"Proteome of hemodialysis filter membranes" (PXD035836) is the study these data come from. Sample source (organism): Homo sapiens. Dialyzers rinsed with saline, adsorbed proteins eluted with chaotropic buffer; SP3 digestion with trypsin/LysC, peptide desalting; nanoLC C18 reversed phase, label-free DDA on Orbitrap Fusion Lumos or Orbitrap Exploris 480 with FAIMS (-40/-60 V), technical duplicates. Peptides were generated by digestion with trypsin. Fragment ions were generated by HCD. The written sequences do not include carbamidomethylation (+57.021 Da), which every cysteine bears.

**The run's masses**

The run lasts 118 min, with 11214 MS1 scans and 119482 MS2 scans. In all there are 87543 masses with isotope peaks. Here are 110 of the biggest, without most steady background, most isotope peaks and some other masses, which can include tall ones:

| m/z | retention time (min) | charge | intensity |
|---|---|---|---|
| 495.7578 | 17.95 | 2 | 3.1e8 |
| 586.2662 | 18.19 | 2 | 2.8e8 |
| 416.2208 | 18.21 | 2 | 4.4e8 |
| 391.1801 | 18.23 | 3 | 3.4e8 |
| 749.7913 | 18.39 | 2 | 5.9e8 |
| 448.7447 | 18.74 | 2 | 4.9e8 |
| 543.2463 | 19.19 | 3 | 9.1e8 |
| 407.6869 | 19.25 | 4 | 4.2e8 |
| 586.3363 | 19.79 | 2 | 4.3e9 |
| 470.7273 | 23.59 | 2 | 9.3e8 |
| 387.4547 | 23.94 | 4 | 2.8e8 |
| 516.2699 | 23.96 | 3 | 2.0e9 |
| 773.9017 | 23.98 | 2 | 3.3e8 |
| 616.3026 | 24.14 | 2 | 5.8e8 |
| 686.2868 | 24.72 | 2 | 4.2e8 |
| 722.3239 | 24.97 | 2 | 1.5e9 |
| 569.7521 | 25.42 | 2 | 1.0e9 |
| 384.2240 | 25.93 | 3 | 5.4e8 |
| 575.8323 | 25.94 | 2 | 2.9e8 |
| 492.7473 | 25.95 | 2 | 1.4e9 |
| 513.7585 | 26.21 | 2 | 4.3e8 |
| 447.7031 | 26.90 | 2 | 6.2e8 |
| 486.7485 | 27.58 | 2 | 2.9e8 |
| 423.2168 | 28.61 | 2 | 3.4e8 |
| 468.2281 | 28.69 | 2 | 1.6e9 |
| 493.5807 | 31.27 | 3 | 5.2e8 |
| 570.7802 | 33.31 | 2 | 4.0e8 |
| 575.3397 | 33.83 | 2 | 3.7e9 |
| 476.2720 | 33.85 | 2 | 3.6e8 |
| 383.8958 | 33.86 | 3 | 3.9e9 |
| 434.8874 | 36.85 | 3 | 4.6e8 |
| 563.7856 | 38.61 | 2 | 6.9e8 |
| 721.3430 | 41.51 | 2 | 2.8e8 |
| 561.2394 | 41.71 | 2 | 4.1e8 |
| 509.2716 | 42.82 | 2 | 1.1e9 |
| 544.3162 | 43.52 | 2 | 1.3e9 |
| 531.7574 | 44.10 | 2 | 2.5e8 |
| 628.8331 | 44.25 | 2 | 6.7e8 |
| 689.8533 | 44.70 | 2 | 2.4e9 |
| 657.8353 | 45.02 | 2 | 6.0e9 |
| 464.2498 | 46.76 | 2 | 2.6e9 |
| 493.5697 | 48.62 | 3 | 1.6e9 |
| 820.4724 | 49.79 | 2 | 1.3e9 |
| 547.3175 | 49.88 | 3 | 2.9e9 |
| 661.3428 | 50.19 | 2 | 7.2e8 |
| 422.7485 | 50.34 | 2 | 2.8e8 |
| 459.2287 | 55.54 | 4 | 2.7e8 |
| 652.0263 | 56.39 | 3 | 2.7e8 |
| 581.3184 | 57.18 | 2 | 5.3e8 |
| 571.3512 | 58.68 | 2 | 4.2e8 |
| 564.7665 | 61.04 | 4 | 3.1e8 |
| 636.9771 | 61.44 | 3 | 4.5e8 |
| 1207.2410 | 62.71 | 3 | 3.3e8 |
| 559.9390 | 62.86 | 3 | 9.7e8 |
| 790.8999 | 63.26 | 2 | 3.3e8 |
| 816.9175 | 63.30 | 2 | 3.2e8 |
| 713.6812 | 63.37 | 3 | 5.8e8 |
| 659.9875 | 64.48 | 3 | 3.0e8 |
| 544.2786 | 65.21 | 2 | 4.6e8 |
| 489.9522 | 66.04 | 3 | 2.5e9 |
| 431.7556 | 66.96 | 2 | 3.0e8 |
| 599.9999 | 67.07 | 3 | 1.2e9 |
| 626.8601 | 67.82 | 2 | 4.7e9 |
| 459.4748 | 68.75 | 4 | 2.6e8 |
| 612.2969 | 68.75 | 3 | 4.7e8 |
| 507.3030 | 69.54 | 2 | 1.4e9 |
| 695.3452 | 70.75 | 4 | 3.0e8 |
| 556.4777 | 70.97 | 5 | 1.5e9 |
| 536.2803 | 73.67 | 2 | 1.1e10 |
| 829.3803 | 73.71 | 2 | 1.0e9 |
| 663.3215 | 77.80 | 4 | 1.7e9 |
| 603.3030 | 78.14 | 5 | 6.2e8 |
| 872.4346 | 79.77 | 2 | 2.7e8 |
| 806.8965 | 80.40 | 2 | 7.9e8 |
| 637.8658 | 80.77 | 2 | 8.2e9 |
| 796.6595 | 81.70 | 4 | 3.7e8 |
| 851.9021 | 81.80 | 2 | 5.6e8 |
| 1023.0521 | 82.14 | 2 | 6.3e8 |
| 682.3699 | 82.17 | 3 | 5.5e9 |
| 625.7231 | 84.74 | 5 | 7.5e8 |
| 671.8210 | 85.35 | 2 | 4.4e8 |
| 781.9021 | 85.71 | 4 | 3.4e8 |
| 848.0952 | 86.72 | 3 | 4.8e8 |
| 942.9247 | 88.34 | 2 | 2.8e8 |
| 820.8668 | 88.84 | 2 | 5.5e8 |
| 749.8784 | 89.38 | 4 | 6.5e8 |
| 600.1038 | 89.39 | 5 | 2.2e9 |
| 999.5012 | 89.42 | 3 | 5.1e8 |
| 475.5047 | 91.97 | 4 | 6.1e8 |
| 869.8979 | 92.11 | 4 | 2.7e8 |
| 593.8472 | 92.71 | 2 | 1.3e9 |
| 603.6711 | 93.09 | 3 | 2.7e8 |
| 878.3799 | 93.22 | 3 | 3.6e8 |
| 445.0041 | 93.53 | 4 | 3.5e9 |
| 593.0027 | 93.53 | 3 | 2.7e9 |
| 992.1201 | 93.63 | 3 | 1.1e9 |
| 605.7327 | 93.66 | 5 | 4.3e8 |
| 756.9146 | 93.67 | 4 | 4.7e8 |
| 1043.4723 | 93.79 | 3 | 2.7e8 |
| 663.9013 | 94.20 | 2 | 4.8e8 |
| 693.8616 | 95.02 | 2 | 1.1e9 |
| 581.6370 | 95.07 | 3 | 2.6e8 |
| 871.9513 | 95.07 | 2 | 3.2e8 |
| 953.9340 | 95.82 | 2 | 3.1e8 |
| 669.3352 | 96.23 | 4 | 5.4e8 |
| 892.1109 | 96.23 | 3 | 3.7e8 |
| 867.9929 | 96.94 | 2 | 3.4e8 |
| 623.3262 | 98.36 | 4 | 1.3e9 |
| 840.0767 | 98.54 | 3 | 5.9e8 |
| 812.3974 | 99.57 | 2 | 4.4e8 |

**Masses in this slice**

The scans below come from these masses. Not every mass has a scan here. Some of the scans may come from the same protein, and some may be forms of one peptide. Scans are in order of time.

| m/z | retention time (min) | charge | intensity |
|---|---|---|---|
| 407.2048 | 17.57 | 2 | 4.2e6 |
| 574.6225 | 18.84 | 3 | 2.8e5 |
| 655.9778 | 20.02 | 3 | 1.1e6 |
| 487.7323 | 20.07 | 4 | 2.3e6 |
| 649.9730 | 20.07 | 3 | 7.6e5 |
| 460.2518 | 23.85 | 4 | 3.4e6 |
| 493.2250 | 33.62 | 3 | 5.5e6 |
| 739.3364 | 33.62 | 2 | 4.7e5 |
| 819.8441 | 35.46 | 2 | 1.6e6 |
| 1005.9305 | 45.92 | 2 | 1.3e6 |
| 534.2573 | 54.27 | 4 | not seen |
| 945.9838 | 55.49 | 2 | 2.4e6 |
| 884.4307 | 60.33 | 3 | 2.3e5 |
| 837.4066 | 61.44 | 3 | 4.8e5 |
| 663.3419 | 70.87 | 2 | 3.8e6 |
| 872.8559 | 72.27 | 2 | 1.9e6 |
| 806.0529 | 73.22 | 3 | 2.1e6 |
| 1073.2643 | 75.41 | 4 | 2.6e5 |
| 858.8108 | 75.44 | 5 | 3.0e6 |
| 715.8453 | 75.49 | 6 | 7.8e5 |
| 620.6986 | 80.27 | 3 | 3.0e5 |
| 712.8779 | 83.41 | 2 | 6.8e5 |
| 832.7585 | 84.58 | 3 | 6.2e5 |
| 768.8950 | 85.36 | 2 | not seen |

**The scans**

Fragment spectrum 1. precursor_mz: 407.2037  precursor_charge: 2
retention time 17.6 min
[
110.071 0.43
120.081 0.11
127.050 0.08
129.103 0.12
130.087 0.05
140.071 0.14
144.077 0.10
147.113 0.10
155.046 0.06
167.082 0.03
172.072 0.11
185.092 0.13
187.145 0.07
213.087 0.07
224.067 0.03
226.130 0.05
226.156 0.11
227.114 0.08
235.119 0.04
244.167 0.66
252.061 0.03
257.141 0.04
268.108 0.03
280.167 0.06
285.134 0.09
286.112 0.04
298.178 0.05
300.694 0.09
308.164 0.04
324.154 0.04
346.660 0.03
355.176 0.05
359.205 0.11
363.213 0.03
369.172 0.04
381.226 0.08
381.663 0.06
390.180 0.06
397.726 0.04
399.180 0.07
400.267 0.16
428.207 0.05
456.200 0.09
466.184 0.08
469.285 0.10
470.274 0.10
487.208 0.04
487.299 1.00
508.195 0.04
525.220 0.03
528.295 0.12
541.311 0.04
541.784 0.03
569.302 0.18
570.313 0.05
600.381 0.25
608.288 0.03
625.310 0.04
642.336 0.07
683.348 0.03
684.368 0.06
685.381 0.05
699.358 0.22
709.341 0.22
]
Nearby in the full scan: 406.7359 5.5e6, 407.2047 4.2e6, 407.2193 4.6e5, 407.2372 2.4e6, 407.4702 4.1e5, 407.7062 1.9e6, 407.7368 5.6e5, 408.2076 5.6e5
Call: NGNFHPK
Confidence in the match: 99%
Ions assigned: 110.071 immonium H | 120.081 immonium F | 129.103 y(1)-H2O | 130.087 y(1)-NH3 | 144.077 a(2) | 147.113 y(1) | 155.046 b(2)-NH3 | 172.072 b(2) | 226.156 y(2)-H2O | 244.167 y(2) | 268.108 b(3)-H2O | 286.112 b(3) | 363.213 y(3)-H2O | 381.226 y(3) | 399.180 NFH internal | 456.200 GNFH internal | 528.295 y(4) | 625.310 y(5)-NH3 | 642.336 y(5) | 699.358 y(6)

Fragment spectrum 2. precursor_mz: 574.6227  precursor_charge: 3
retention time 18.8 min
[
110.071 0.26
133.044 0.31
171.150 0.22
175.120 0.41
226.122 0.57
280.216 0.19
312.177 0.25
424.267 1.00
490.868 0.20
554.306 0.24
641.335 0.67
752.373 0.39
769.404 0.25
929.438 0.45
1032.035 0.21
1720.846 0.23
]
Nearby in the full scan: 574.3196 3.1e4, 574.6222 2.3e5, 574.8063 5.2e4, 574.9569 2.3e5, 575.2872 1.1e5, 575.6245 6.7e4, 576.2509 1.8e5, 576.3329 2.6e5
Call: ARPVPQGSCQSELHR
Confidence in the match: 99%
Ions assigned: 110.071 immonium H | 133.044 immonium C(cam) | 175.120 y(1) | 312.177 y(2) | 424.267 b(4) | 554.306 y(4) | 641.335 y(5) | 752.373 y(6)-NH3 | 769.404 y(6) | 929.438 y(7)

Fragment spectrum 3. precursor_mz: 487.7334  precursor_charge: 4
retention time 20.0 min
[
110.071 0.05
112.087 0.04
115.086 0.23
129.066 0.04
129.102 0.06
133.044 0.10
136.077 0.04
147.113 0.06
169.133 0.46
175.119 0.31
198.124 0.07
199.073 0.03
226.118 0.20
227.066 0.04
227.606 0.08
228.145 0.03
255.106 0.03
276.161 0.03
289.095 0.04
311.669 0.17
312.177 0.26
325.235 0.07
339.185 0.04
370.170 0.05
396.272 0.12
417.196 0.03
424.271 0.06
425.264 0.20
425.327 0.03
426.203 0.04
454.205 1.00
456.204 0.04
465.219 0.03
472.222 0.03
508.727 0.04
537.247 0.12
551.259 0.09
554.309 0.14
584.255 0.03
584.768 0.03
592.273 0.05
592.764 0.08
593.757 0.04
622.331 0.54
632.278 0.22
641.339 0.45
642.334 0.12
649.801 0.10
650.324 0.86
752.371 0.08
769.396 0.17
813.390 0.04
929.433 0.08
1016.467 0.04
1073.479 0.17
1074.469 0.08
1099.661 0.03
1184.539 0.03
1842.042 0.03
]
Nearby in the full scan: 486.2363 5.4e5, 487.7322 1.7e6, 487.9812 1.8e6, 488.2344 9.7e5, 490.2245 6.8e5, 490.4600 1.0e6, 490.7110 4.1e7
Against scan 2, this peptide measures about 226.06 Da heavier. The peaks in common include that scan's y(1), y(2), y(4), y(5), y(6) and y(7). Moved by the same mass: scan 2's b(4) to 650.324 (b(6) here).
Call: (pyro)-EDARPVPQGSCQSELHR
Confidence in the match: 75%
Ions assigned: 110.071 immonium H | 112.087 immonium R-NH3 | 133.044 immonium C(cam) | 175.119 y(1) | 198.124 PQ-CO internal | 199.073 a(2) | 226.118 PQ internal | 227.066 b(2) | 227.606 b(4)^2 | 228.145 AR internal | 289.095 CQ internal | 312.177 y(2) | 370.170 PQGS internal | 424.271 ARPV internal | 425.264 y(3) | 454.205 b(4) | 456.204 y(7)-H2O^2 | 465.219 y(7)^2 | 508.727 y(8)^2 | 537.247 y(9)^2 | 551.259 b(5) | 554.309 y(4) | 592.273 y(10)-H2O^2 | 592.764 y(10)-NH3^2 | 622.331 a(6) | 641.339 y(5) | 649.801 y(11)^2 | 650.324 b(6) | 752.371 y(6)-NH3 | 769.396 y(6) | 929.433 y(7) | 1016.467 y(8) | 1073.479 y(9)

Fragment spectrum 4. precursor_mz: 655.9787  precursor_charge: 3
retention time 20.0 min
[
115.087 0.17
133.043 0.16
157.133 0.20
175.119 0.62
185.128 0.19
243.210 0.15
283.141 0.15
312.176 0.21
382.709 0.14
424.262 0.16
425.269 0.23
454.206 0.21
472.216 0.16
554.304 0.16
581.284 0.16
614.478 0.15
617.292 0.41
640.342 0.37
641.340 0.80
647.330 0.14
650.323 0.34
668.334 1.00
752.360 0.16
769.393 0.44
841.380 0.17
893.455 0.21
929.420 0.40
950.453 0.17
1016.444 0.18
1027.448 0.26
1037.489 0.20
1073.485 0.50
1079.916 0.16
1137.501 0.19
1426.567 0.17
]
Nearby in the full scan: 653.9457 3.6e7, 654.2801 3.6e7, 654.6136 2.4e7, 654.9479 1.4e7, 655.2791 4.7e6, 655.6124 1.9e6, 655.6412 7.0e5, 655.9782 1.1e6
Relative to scan 2, this peptide measures about 244.07 Da heavier. Shared peaks include that scan's y(1), y(2), y(4), y(5), y(6) and y(7). Moved by the same mass: that scan's b(4) to 668.334 (b(6) here).
Call: EDARPVPQGSCQSELHR
Confidence in the match: 99%
Ions assigned: 133.043 immonium C(cam) | 175.119 y(1) | 283.141 PQG internal | 312.176 y(2) | 424.262 ARPV internal | 425.269 y(3) | 454.206 b(4)-H2O | 472.216 b(4) | 554.304 y(4) | 640.342 a(6) | 641.340 y(5) | 650.323 b(6)-H2O | 668.334 b(6) | 752.360 y(6)-NH3 | 769.393 y(6) | 893.455 b(8) | 929.420 y(7) | 950.453 b(9) | 1016.444 y(8) | 1037.489 b(10) | 1073.485 y(9)

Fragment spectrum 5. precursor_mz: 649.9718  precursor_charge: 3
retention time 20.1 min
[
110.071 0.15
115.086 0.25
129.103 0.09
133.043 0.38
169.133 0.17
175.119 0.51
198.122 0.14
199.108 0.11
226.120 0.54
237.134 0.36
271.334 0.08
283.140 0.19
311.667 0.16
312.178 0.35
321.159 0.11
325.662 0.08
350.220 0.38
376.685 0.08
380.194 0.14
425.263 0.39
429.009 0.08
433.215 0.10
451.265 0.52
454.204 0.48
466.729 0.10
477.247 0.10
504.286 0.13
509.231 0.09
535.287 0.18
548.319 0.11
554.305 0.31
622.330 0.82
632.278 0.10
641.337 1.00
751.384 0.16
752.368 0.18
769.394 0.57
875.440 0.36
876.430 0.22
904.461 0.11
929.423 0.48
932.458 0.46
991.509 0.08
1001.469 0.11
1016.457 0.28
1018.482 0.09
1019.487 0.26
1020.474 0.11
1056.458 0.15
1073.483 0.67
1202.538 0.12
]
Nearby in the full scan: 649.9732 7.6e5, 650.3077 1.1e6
Against scan 4, this peptide measures about 18.02 Da lighter. Recurring here: scan 4's y(2), y(3), y(4), y(5), y(6), y(7), y(8) and y(9). Moved by the same mass: that scan's b(4) to 454.204, b(8) to 875.440, b(10) to 1019.487.
Call: (pyro)-EDARPVPQGSCQSELHR
Confidence in the match: 70%
Ions assigned: 110.071 immonium H | 133.043 immonium C(cam) | 175.119 y(1) | 198.122 PQ-CO internal | 226.120 PQ internal | 283.140 PQG internal | 312.178 y(2) | 325.662 b(6)^2 | 376.685 y(6)-NH3^2 | 380.194 ELH internal | 425.263 y(3) | 454.204 b(4) | 466.729 b(9)^2 | 554.305 y(4) | 641.337 y(5) | 751.384 y(6)-H2O | 752.368 y(6)-NH3 | 769.394 y(6) | 875.440 b(8) | 904.461 a(9) | 929.423 y(7) | 932.458 b(9) | 1001.469 b(10)-H2O | 1016.457 y(8) | 1019.487 b(10) | 1056.458 y(9)-NH3 | 1073.483 y(9)

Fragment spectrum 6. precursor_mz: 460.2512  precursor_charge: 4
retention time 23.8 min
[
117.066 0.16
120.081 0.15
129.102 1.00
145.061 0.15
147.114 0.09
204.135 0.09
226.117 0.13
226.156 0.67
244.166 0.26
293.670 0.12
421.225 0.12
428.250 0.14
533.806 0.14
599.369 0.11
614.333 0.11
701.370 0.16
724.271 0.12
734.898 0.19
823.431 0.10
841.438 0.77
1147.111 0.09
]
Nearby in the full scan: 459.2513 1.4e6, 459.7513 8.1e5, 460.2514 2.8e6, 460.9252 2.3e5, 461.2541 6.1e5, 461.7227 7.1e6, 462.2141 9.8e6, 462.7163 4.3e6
Call: SGPKPFSAPKPQTSPSPK
Confidence in the match: 99%
Ions assigned: 117.066 a(2) | 120.081 immonium F | 129.102 y(1)-H2O | 145.061 b(2) | 147.114 y(1) | 226.156 y(2)-H2O | 244.166 y(2) | 421.225 y(8)^2 | 428.250 y(4) | 533.806 y(10)^2 | 614.333 b(6) | 701.370 b(7) | 734.898 y(14)^2 | 823.431 y(8)-H2O | 841.438 y(8)

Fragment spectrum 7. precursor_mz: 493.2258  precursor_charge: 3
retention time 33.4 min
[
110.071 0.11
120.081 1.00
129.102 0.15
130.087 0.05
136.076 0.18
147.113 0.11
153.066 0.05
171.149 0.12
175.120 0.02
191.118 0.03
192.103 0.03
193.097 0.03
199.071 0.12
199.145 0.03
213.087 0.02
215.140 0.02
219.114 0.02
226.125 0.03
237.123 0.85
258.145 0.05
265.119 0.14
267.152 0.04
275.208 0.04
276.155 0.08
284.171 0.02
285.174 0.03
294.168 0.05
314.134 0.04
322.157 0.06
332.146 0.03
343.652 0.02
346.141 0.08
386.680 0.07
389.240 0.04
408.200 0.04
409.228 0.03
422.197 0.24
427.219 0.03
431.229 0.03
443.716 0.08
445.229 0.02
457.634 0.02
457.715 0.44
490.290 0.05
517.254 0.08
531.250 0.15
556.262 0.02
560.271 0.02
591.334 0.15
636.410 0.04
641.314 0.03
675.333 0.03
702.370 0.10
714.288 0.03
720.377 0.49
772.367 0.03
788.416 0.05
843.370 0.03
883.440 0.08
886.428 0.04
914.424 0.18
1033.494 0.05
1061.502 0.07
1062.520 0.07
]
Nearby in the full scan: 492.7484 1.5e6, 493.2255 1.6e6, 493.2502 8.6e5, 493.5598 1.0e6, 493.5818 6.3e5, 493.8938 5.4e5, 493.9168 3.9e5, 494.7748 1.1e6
Call: GDSGGAFAVQDPNDK
Confidence in the match: 85%
Ions assigned: 120.081 immonium F | 129.102 y(1)-H2O | 130.087 y(1)-NH3 | 147.113 y(1) | 237.123 y(4)^2 | 408.200 y(7)^2 | 443.716 y(8)^2 | 517.254 y(9)^2 | 886.428 y(8) | 1033.494 y(9)
Likely co-fragmented peptide: TYETTLEK (2+), giving 265.119 b(2) | 276.155 y(2) | 389.240 y(3) | 490.290 y(4) | 591.334 y(5) | 720.377 y(6) | 883.440 y(7)

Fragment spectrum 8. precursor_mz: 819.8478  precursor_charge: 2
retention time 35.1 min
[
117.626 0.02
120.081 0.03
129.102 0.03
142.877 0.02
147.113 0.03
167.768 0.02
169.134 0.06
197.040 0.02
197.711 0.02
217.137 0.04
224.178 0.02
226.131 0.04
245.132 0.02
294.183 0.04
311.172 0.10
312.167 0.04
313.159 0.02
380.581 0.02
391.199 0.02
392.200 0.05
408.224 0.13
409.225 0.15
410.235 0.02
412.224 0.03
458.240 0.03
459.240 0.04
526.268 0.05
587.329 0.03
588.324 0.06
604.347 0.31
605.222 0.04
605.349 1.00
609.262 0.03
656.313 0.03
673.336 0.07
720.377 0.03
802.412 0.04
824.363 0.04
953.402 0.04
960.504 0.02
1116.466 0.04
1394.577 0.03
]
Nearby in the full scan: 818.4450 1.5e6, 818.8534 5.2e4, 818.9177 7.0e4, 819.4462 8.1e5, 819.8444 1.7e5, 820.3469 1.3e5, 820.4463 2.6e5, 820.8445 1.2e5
Call: IMDYYETNSQCSK
Confidence in the match: 90%
Ions assigned: 129.102 y(1)-H2O | 147.113 y(1) | 217.137 a(2) | 245.132 b(2) | 609.262 y(5) | 824.363 y(7) | 953.402 y(8) | 1116.466 y(9) | 1394.577 y(11)

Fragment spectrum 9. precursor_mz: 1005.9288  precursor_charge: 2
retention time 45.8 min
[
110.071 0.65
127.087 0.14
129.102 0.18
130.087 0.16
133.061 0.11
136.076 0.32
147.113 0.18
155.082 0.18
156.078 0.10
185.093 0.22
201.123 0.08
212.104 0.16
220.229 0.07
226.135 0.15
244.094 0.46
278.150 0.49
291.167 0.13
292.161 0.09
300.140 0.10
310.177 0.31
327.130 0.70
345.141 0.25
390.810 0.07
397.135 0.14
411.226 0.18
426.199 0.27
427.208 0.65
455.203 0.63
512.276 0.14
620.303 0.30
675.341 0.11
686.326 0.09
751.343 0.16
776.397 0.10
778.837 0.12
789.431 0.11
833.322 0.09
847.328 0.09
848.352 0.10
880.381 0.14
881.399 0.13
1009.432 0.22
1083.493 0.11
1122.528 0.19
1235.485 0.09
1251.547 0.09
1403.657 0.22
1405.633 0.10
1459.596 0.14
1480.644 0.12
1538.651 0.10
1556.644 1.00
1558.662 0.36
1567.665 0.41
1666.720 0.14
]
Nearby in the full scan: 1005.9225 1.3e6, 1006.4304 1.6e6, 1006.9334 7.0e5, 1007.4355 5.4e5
Call: GPYHPSECCFTYTTYK
Confidence in the match: 99%
Ions assigned: 110.071 immonium H | 127.087 a(2) | 129.102 y(1)-H2O | 130.087 y(1)-NH3 | 136.076 immonium Y | 147.113 y(1) | 155.082 b(2) | 300.140 b(3)-H2O | 310.177 y(2) | 411.226 y(3) | 427.208 a(4) | 455.203 b(4) | 512.276 y(4) | 675.341 y(5) | 776.397 y(6) | 778.837 y(12)^2 | 1083.493 y(8) | 1235.485 b(10) | 1459.596 y(11) | 1538.651 y(12)-H2O | 1556.644 y(12)

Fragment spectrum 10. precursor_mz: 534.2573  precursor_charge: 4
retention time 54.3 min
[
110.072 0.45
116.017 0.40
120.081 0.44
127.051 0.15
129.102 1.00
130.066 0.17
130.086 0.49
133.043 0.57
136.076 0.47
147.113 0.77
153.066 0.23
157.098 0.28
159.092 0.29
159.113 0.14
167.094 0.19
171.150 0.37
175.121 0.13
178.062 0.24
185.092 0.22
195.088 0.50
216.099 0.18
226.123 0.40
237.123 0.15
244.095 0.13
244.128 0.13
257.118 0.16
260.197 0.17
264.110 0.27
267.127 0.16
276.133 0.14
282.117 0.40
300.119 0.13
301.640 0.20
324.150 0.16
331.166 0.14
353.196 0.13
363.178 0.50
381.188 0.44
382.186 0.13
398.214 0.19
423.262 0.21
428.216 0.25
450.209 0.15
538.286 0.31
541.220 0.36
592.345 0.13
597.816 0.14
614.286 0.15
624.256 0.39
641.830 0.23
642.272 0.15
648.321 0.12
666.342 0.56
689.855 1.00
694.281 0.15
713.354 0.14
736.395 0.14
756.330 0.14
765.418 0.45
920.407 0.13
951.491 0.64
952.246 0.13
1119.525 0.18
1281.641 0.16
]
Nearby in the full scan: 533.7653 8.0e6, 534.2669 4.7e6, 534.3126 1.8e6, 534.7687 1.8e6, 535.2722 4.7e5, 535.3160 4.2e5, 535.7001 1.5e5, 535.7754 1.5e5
Call: GHSVCTNPSDKWVQDYIK
Confidence in the match: 99%
Ions assigned: 110.072 immonium H | 129.102 y(1)-H2O | 130.086 y(1)-NH3 | 133.043 immonium C(cam) | 136.076 immonium Y | 147.113 y(1) | 157.098 PS-CO internal | 159.092 immonium W | 167.094 a(2) | 185.092 PS internal | 195.088 b(2) | 216.099 TN internal | 244.128 DK internal | 260.197 y(2) | 264.110 b(3)-H2O | 282.117 b(3) | 300.119 PSD internal | 353.196 a(4) | 363.178 b(4)-H2O | 381.188 b(4) | 423.262 y(3) | 428.216 PSDK internal | 538.286 y(4) | 541.220 b(5) | 597.816 y(9)^2 | 624.256 b(6)-H2O | 642.272 b(6) | 666.342 y(5) | 689.855 y(11)^2 | 765.418 y(6) | 951.491 y(7) | 1281.641 y(10)

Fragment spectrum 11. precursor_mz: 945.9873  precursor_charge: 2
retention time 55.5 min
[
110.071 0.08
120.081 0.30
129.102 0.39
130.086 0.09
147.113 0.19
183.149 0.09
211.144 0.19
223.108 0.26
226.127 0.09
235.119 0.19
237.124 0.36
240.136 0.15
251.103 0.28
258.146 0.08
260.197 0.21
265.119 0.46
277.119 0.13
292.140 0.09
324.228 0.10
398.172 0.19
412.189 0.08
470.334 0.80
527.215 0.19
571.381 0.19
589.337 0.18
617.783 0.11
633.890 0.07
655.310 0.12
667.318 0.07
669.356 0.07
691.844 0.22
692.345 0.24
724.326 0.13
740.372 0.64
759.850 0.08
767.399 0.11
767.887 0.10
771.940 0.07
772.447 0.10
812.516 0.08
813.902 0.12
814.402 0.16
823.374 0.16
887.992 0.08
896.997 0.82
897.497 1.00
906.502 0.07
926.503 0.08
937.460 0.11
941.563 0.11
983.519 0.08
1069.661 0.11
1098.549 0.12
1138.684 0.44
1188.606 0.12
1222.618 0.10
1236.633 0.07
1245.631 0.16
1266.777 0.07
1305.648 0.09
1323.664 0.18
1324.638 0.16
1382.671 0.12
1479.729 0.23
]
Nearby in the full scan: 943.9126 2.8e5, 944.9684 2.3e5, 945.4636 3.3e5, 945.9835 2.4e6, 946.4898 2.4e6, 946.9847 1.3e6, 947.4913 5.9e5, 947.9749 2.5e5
Call: SYFEKS(ph)KEQLTPLIK
Confidence in the match: 99%
Ions assigned: 120.081 immonium F | 129.102 y(1)-H2O | 130.086 y(1)-NH3 | 147.113 y(1) | 183.149 PL-CO internal | 211.144 PL internal | 223.108 a(2) | 240.136 EK-H2O internal | 251.103 b(2) | 258.146 EK internal | 260.197 y(2) | 277.119 FE internal | 324.228 PLI internal | 398.172 b(3) | 470.334 y(4) | 527.215 b(4) | 571.381 y(5) | 633.890 y(11)-H3PO4^2 | 655.310 b(5) | 724.326 b(6)-H3PO4 | 759.850 b(12)^2 | 767.399 b(13)-H3PO4^2 | 896.997 precursor-H3PO4^2 | 897.497 precursor-H3PO4^2 13C | 941.563 y(8) | 1069.661 y(9) | 1138.684 y(10)-H3PO4 | 1222.618 b(10)-H3PO4 | 1266.777 y(11)-H3PO4 | 1323.664 b(11)-H3PO4

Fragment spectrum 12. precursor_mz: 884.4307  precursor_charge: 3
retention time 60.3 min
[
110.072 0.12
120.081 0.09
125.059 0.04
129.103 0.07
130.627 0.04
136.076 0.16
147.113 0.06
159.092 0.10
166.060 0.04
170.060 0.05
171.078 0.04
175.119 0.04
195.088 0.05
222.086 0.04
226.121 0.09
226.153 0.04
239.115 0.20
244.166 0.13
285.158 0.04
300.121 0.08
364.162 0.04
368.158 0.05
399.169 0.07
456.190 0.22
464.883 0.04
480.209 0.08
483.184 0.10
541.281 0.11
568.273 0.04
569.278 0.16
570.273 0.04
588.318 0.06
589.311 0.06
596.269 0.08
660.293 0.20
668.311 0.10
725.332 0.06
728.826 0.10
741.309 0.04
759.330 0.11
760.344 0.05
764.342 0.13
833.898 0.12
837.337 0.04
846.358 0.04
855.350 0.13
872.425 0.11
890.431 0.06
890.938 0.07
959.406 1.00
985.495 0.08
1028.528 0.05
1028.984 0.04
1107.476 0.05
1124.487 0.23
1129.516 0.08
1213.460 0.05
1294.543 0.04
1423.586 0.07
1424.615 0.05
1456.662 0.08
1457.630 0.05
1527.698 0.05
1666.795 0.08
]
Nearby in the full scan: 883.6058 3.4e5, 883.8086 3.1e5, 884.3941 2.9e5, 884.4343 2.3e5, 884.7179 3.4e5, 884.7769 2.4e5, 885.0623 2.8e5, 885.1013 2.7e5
Call: THEDLYIIPIPNCDRN(deam)GNFHPK
Confidence in the match: 70%
Could also be: THEDLYIIPIPNCDRNGN(deam)FHPK (10%); THEDLYIIPIPN(deam)CDRNGNFHPK (10%)
Ions assigned, taking the likeliest candidate: 110.072 immonium H | 120.081 immonium F | 129.103 y(1)-H2O | 136.076 immonium Y | 147.113 y(1) | 239.115 b(2) | 244.166 y(2) | 368.158 b(3) | 483.184 b(4) | 568.273 a(5) | 589.311 b(10)-H2O^2 | 596.269 b(5) | 728.826 y(12)^2 | 741.309 b(6)-H2O | 759.330 b(6) | 833.898 y(14)^2 | 872.425 b(7) | 890.431 y(15)^2 | 890.938 y(15)^2 13C | 985.495 b(8) | 1456.662 y(12) | 1666.795 y(14)

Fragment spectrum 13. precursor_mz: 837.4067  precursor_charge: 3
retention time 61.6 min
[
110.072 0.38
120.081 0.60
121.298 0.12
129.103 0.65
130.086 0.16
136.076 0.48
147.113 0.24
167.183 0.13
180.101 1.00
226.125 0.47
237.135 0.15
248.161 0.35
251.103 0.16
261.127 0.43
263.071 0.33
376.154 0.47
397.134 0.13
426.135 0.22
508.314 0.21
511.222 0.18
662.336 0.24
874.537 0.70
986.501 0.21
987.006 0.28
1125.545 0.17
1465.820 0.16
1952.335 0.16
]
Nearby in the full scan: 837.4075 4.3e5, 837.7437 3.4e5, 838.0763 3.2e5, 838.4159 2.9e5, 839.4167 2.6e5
Call: IM(ox)DYYETNSQCSKPGIVFITK
Confidence in the match: 90%
Ions assigned: 120.081 immonium F | 129.103 y(1)-H2O | 130.086 y(1)-NH3 | 136.076 immonium Y | 147.113 y(1) | 248.161 y(2) | 261.127 b(2) | 263.071 M(ox)D internal | 376.154 b(3) | 426.135 M(ox)DY internal | 508.314 y(4) | 874.537 y(8) | 986.501 y(17)^2 | 987.006 y(17)^2 13C | 1125.545 y(19)^2

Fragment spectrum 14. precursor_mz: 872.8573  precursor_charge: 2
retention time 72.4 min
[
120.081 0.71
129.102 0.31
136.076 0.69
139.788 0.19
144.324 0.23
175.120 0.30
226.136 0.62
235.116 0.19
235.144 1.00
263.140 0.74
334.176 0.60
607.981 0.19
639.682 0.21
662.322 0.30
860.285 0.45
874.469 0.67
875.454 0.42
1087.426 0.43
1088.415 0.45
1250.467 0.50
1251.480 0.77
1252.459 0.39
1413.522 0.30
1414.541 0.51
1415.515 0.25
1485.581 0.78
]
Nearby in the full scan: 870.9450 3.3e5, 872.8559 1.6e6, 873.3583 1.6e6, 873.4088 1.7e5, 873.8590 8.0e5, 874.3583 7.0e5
Call: no reliable match

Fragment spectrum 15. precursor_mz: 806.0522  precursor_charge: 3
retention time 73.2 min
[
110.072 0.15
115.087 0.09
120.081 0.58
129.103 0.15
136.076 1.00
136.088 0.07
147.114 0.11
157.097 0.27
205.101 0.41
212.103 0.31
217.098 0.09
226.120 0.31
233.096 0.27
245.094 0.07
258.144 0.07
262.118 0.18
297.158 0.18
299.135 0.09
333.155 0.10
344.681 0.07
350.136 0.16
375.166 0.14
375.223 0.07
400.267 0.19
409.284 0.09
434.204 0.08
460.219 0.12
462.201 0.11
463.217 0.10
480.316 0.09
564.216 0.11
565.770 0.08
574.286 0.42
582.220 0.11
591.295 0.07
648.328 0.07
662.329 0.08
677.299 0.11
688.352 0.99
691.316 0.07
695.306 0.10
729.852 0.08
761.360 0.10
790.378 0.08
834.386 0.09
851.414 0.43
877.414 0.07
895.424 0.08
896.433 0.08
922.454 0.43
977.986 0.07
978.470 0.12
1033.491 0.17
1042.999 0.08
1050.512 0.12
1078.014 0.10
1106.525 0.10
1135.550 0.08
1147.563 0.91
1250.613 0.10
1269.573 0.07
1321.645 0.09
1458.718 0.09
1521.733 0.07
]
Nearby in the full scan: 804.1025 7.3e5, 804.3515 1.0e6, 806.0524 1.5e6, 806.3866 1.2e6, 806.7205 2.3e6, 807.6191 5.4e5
Call: TMYGEILSPNYPQAYPSEVEK
Confidence in the match: 99%
Ions assigned: 129.103 y(1)-H2O | 136.076 immonium Y | 147.114 y(1) | 205.101 a(2) | 212.103 PN internal | 226.120 PQ internal | 233.096 b(2) | 258.144 y(2)-H2O | 297.158 PQA internal | 299.135 SPN internal | 344.681 y(6)^2 | 350.136 YGE internal | 375.166 PNY internal | 375.223 y(3) | 460.219 YPQA internal | 462.201 SPNY internal | 463.217 YGEI internal | 564.216 b(5)-H2O | 565.770 y(10)-NH3^2 | 574.286 y(10)^2 | 582.220 b(5) | 591.295 y(5) | 677.299 b(6)-H2O | 688.352 y(6) | 695.306 b(6) | 761.360 y(13)^2 | 790.378 b(7)-H2O | 834.386 y(7)-NH3 | 851.414 y(7) | 877.414 b(8)-H2O | 895.424 b(8) | 896.433 b(8) 13C | 922.454 y(8) | 1033.491 y(9)-NH3 | 1050.512 y(9) | 1106.525 b(10) | 1147.563 y(10) | 1269.573 b(11) | 1521.733 y(13)

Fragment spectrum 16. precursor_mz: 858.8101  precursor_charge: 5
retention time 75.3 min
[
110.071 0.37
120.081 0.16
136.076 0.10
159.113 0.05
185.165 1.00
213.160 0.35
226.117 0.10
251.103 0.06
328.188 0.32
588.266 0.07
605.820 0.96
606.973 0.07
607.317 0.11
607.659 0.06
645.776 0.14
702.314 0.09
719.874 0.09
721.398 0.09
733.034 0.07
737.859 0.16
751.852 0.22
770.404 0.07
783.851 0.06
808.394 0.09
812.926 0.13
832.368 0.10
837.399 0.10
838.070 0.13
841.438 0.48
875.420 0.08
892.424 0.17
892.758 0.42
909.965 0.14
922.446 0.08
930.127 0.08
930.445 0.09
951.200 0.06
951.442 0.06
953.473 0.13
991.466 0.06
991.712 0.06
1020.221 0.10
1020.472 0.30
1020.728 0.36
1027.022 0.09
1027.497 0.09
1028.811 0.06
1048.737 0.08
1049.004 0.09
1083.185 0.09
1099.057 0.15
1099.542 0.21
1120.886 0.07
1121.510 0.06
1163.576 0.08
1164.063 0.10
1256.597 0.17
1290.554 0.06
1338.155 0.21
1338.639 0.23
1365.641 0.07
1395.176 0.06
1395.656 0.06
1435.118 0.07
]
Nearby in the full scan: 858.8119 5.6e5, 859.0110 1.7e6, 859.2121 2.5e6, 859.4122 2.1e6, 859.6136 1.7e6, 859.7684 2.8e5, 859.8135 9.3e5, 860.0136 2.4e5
Call: VLDYDTSHIYTGHIYGEEGSFSHGSVIDGRFEGFIQTR
Confidence in the match: 90%
Ions assigned: 110.071 immonium H | 120.081 immonium F | 136.076 immonium Y | 185.165 a(2) | 213.160 b(2) | 328.188 b(3) | 588.266 b(5)-H2O | 605.820 y(10)^2 | 606.973 y(16)^3 | 719.874 y(12)^2 | 721.398 y(6) | 733.034 y(20)^3 | 751.852 b(13)^2 | 808.394 b(14)^2 | 812.926 y(14)^2 | 838.070 y(23)^3 | 841.438 y(15)^2 | 892.424 y(24)^3 | 892.758 y(24)^3 13C | 909.965 y(16)^2 | 930.127 y(25)^3 | 951.442 b(26)^3 | 953.473 y(17)^2 | 1027.022 y(18)^2 | 1099.057 y(20)^2 | 1163.576 y(21)^2 | 1256.597 y(23)^2 | 1365.641 b(12)

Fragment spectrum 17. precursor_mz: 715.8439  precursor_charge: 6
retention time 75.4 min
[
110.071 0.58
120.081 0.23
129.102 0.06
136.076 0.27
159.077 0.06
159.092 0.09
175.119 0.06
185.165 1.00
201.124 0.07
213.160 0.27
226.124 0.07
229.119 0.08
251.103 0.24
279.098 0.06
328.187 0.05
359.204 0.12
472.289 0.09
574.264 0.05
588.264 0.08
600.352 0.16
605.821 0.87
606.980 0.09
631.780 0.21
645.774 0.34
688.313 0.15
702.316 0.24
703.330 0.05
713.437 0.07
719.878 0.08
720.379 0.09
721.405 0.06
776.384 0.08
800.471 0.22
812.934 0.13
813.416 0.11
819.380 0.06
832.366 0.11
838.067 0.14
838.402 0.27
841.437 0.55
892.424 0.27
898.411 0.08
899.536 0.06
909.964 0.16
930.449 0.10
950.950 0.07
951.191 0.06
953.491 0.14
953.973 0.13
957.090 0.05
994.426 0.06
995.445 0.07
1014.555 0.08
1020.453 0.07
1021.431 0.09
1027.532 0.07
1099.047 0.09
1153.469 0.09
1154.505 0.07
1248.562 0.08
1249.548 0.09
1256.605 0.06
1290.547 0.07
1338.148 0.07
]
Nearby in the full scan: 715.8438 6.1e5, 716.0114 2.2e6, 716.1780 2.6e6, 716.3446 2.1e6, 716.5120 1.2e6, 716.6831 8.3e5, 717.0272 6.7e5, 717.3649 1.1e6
Same neutral mass as scan 16, at another charge and at about the same time. Shared peaks include that scan's y(15)^2, y(16)^2, y(16)^3, y(17)^2, y(20)^2, y(23)^2, y(23)^3 and y(24)^3.
Call: VLDYDTSHIYTGHIYGEEGSFSHGSVIDGRFEGFIQTR
Confidence in the match: 90%
Ions assigned: 110.071 immonium H | 120.081 immonium F | 136.076 immonium Y | 159.077 TG internal | 175.119 y(1) | 185.165 a(2) | 201.124 LD-CO internal | 213.160 b(2) | 229.119 LD internal | 251.103 DY-CO internal | 279.098 DY internal | 328.187 b(3) | 588.264 b(5)-H2O | 605.821 y(10)^2 | 606.980 y(16)^3 | 719.878 y(12)^2 | 720.379 y(12)^2 13C | 721.405 y(6) | 812.934 y(14)^2 | 838.067 y(23)^3 | 838.402 y(23)^3 13C | 841.437 y(15)^2 | 892.424 y(24)^3 | 909.964 y(16)^2 | 953.491 y(17)^2 | 1099.047 y(20)^2 | 1256.605 y(23)^2 | 1338.148 y(24)^2

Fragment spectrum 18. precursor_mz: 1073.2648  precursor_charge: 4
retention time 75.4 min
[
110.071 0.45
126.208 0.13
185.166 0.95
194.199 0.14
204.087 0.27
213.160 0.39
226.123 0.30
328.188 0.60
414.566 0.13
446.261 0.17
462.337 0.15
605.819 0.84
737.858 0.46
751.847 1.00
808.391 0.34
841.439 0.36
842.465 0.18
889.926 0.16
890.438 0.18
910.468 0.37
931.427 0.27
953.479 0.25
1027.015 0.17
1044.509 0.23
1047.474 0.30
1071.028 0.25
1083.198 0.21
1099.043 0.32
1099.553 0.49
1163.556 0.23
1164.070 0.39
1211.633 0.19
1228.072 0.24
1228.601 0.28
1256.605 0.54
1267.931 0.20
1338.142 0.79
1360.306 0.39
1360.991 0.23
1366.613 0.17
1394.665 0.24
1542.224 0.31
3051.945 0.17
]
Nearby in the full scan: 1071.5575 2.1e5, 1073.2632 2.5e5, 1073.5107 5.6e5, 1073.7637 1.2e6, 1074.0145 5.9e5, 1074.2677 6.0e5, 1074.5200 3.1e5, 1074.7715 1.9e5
Same neutral mass as scan 17, at another charge and at about the same time. The peaks in common include scan 17's b(2), b(3), y(10)^2, y(15)^2, y(17)^2, y(20)^2, y(23)^2 and y(24)^2.
Call: VLDYDTSHIYTGHIYGEEGSFSHGSVIDGRFEGFIQTR
Confidence in the match: 90%
Ions assigned: 110.071 immonium H | 185.166 a(2) | 213.160 b(2) | 328.188 b(3) | 605.819 y(10)^2 | 751.847 b(13)^2 | 808.391 b(14)^2 | 841.439 y(15)^2 | 889.926 b(15)^2 | 931.427 b(8) | 953.479 y(17)^2 | 1027.015 y(18)^2 | 1044.509 b(9) | 1047.474 b(18)^2 | 1099.043 y(20)^2 | 1099.553 y(20)^2 13C | 1163.556 y(21)^2 | 1228.072 y(22)^2 | 1256.605 y(23)^2 | 1338.142 y(24)^2 | 1394.665 y(25)^2 | 1542.224 y(28)^2

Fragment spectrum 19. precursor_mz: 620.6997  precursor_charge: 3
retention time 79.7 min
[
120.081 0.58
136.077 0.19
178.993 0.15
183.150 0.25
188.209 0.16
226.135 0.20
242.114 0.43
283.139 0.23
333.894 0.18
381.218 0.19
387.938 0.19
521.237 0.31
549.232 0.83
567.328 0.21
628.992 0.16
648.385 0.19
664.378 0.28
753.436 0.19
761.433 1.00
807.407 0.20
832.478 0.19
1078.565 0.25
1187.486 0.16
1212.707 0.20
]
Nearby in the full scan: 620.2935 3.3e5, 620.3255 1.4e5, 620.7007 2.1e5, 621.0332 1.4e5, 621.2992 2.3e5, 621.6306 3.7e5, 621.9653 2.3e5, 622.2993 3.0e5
Call: SGPLPPVPLGIAPPPPTPR
Confidence in the match: 90%
Ions assigned: 242.114 b(3) | 381.218 y(7)^2 | 567.328 y(5) | 664.378 y(6) | 753.436 y(15)^2 | 761.433 y(7) | 832.478 y(8) | 1212.707 y(12)

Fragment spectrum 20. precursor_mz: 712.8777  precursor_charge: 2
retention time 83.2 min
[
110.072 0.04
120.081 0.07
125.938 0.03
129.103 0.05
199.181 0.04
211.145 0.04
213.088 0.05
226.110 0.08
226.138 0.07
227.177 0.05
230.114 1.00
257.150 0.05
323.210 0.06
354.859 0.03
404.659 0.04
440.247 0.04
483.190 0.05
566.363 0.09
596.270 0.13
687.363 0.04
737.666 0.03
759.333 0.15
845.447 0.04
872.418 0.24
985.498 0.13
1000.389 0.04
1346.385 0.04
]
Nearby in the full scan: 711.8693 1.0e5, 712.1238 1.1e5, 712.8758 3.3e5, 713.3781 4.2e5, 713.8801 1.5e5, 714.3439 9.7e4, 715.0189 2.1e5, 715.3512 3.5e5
Call: THEDLYIIPIPN
Confidence in the match: 99%
Ions assigned: 110.072 immonium H | 199.181 II-CO internal | 211.145 IP internal | 213.088 y(2)-NH3 | 227.177 II internal | 230.114 y(2) | 440.247 y(4) | 483.190 b(4) | 596.270 b(5) | 759.333 b(6) | 872.418 b(7) | 985.498 b(8)

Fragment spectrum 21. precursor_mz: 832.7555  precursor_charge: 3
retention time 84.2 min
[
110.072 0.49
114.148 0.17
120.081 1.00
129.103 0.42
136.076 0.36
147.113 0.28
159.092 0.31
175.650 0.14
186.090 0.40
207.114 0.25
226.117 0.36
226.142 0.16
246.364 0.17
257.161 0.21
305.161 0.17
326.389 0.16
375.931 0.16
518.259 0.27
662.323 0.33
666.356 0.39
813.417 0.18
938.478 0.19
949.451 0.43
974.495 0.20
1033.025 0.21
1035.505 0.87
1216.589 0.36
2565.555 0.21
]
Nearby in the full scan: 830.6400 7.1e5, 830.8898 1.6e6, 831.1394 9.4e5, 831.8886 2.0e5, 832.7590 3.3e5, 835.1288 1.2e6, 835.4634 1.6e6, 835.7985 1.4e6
Call: no confident match

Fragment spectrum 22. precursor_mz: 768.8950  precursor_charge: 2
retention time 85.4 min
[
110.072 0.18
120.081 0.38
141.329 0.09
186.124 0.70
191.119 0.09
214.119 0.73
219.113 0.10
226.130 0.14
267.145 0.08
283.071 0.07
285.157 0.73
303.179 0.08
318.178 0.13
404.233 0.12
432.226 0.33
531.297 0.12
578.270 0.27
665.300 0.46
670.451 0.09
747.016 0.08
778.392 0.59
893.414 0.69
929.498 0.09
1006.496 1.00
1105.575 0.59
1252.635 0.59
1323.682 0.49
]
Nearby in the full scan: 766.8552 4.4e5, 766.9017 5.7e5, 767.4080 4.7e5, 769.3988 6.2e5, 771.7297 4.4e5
Call: NVAFVIDISGSMAGR
Confidence in the match: 99%
Ions assigned: 120.081 immonium F | 186.124 a(2) | 191.119 AF-CO internal | 214.119 b(2) | 219.113 AF internal | 267.145 b(3)-H2O | 285.157 b(3) | 303.179 y(3) | 404.233 a(4) | 432.226 b(4) | 531.297 b(5) | 578.270 y(6) | 665.300 y(7) | 778.392 y(8) | 893.414 y(9) | 1006.496 y(10) | 1105.575 y(11) | 1252.635 y(12) | 1323.682 y(13)

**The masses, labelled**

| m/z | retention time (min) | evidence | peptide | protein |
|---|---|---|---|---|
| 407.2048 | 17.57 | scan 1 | NGNFHPK | IGFBP4 |
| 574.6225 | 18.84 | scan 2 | ARPVPQGSCQSELHR | IGFBP4 |
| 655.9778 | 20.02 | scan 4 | EDARPVPQGSCQSELHR | IGFBP4 |
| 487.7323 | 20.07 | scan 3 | (pyro)-EDARPVPQGSCQSELHR (uncertain) | IGFBP4, if the peptide is right |
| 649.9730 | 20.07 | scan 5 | (pyro)-EDARPVPQGSCQSELHR (uncertain) | IGFBP4, if the peptide is right |
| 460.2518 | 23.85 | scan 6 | SGPKPFSAPKPQTSPSPK | CAP1 |
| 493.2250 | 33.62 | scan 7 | GDSGGAFAVQDPNDK | C1S |
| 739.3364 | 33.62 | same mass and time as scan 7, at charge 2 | GDSGGAFAVQDPNDK | C1S |
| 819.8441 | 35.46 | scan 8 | IMDYYETNSQCSK | CCL14 |
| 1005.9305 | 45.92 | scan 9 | GPYHPSECCFTYTTYK | CCL14 |
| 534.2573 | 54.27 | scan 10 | GHSVCTNPSDKWVQDYIK | CCL14 |
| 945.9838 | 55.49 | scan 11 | SYFEKS(ph)KEQLTPLIK | APOA2 |
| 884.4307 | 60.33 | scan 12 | THEDLYIIPIPNCDRN(deam)GNFHPK (site uncertain) | IGFBP4 |
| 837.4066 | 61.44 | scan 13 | IM(ox)DYYETNSQCSKPGIVFITK | CCL14 |
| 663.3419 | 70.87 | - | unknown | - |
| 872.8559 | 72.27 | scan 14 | unknown | - |
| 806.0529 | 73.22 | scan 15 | TMYGEILSPNYPQAYPSEVEK | C1S |
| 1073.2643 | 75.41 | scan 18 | VLDYDTSHIYTGHIYGEEGSFSHGSVIDGRFEGFIQTR | ADAM10 |
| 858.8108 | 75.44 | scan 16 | VLDYDTSHIYTGHIYGEEGSFSHGSVIDGRFEGFIQTR | ADAM10 |
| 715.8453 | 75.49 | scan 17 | VLDYDTSHIYTGHIYGEEGSFSHGSVIDGRFEGFIQTR | ADAM10 |
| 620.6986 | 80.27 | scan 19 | SGPLPPVPLGIAPPPPTPR | WAS |
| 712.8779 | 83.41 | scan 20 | THEDLYIIPIPN | IGFBP4 |
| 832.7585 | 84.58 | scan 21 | unknown | - |
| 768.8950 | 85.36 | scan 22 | NVAFVIDISGSMAGR | ITIH3 |

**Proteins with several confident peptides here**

- Scans 1, 2, 4, 12 and 20: 5 peptides of Insulin-like growth factor-binding protein 4 (IGFBP4, P22692). These scans cover residues 164-180 and 192-213 of its 258 residues. Scans 3 and 5 may belong here too.
- Scans 7 and 15: 2 peptides of Complement C1s subcomponent (C1S, P09871). These scans cover residues 18-38 and 630-644 of its 688 residues.
- Scans 8, 9, 10 and 13: 4 peptides of C-C motif chemokine 14 (CCL14, Q16627). These scans cover residues 28-43, 49-69 and 71-88 of its 93 residues.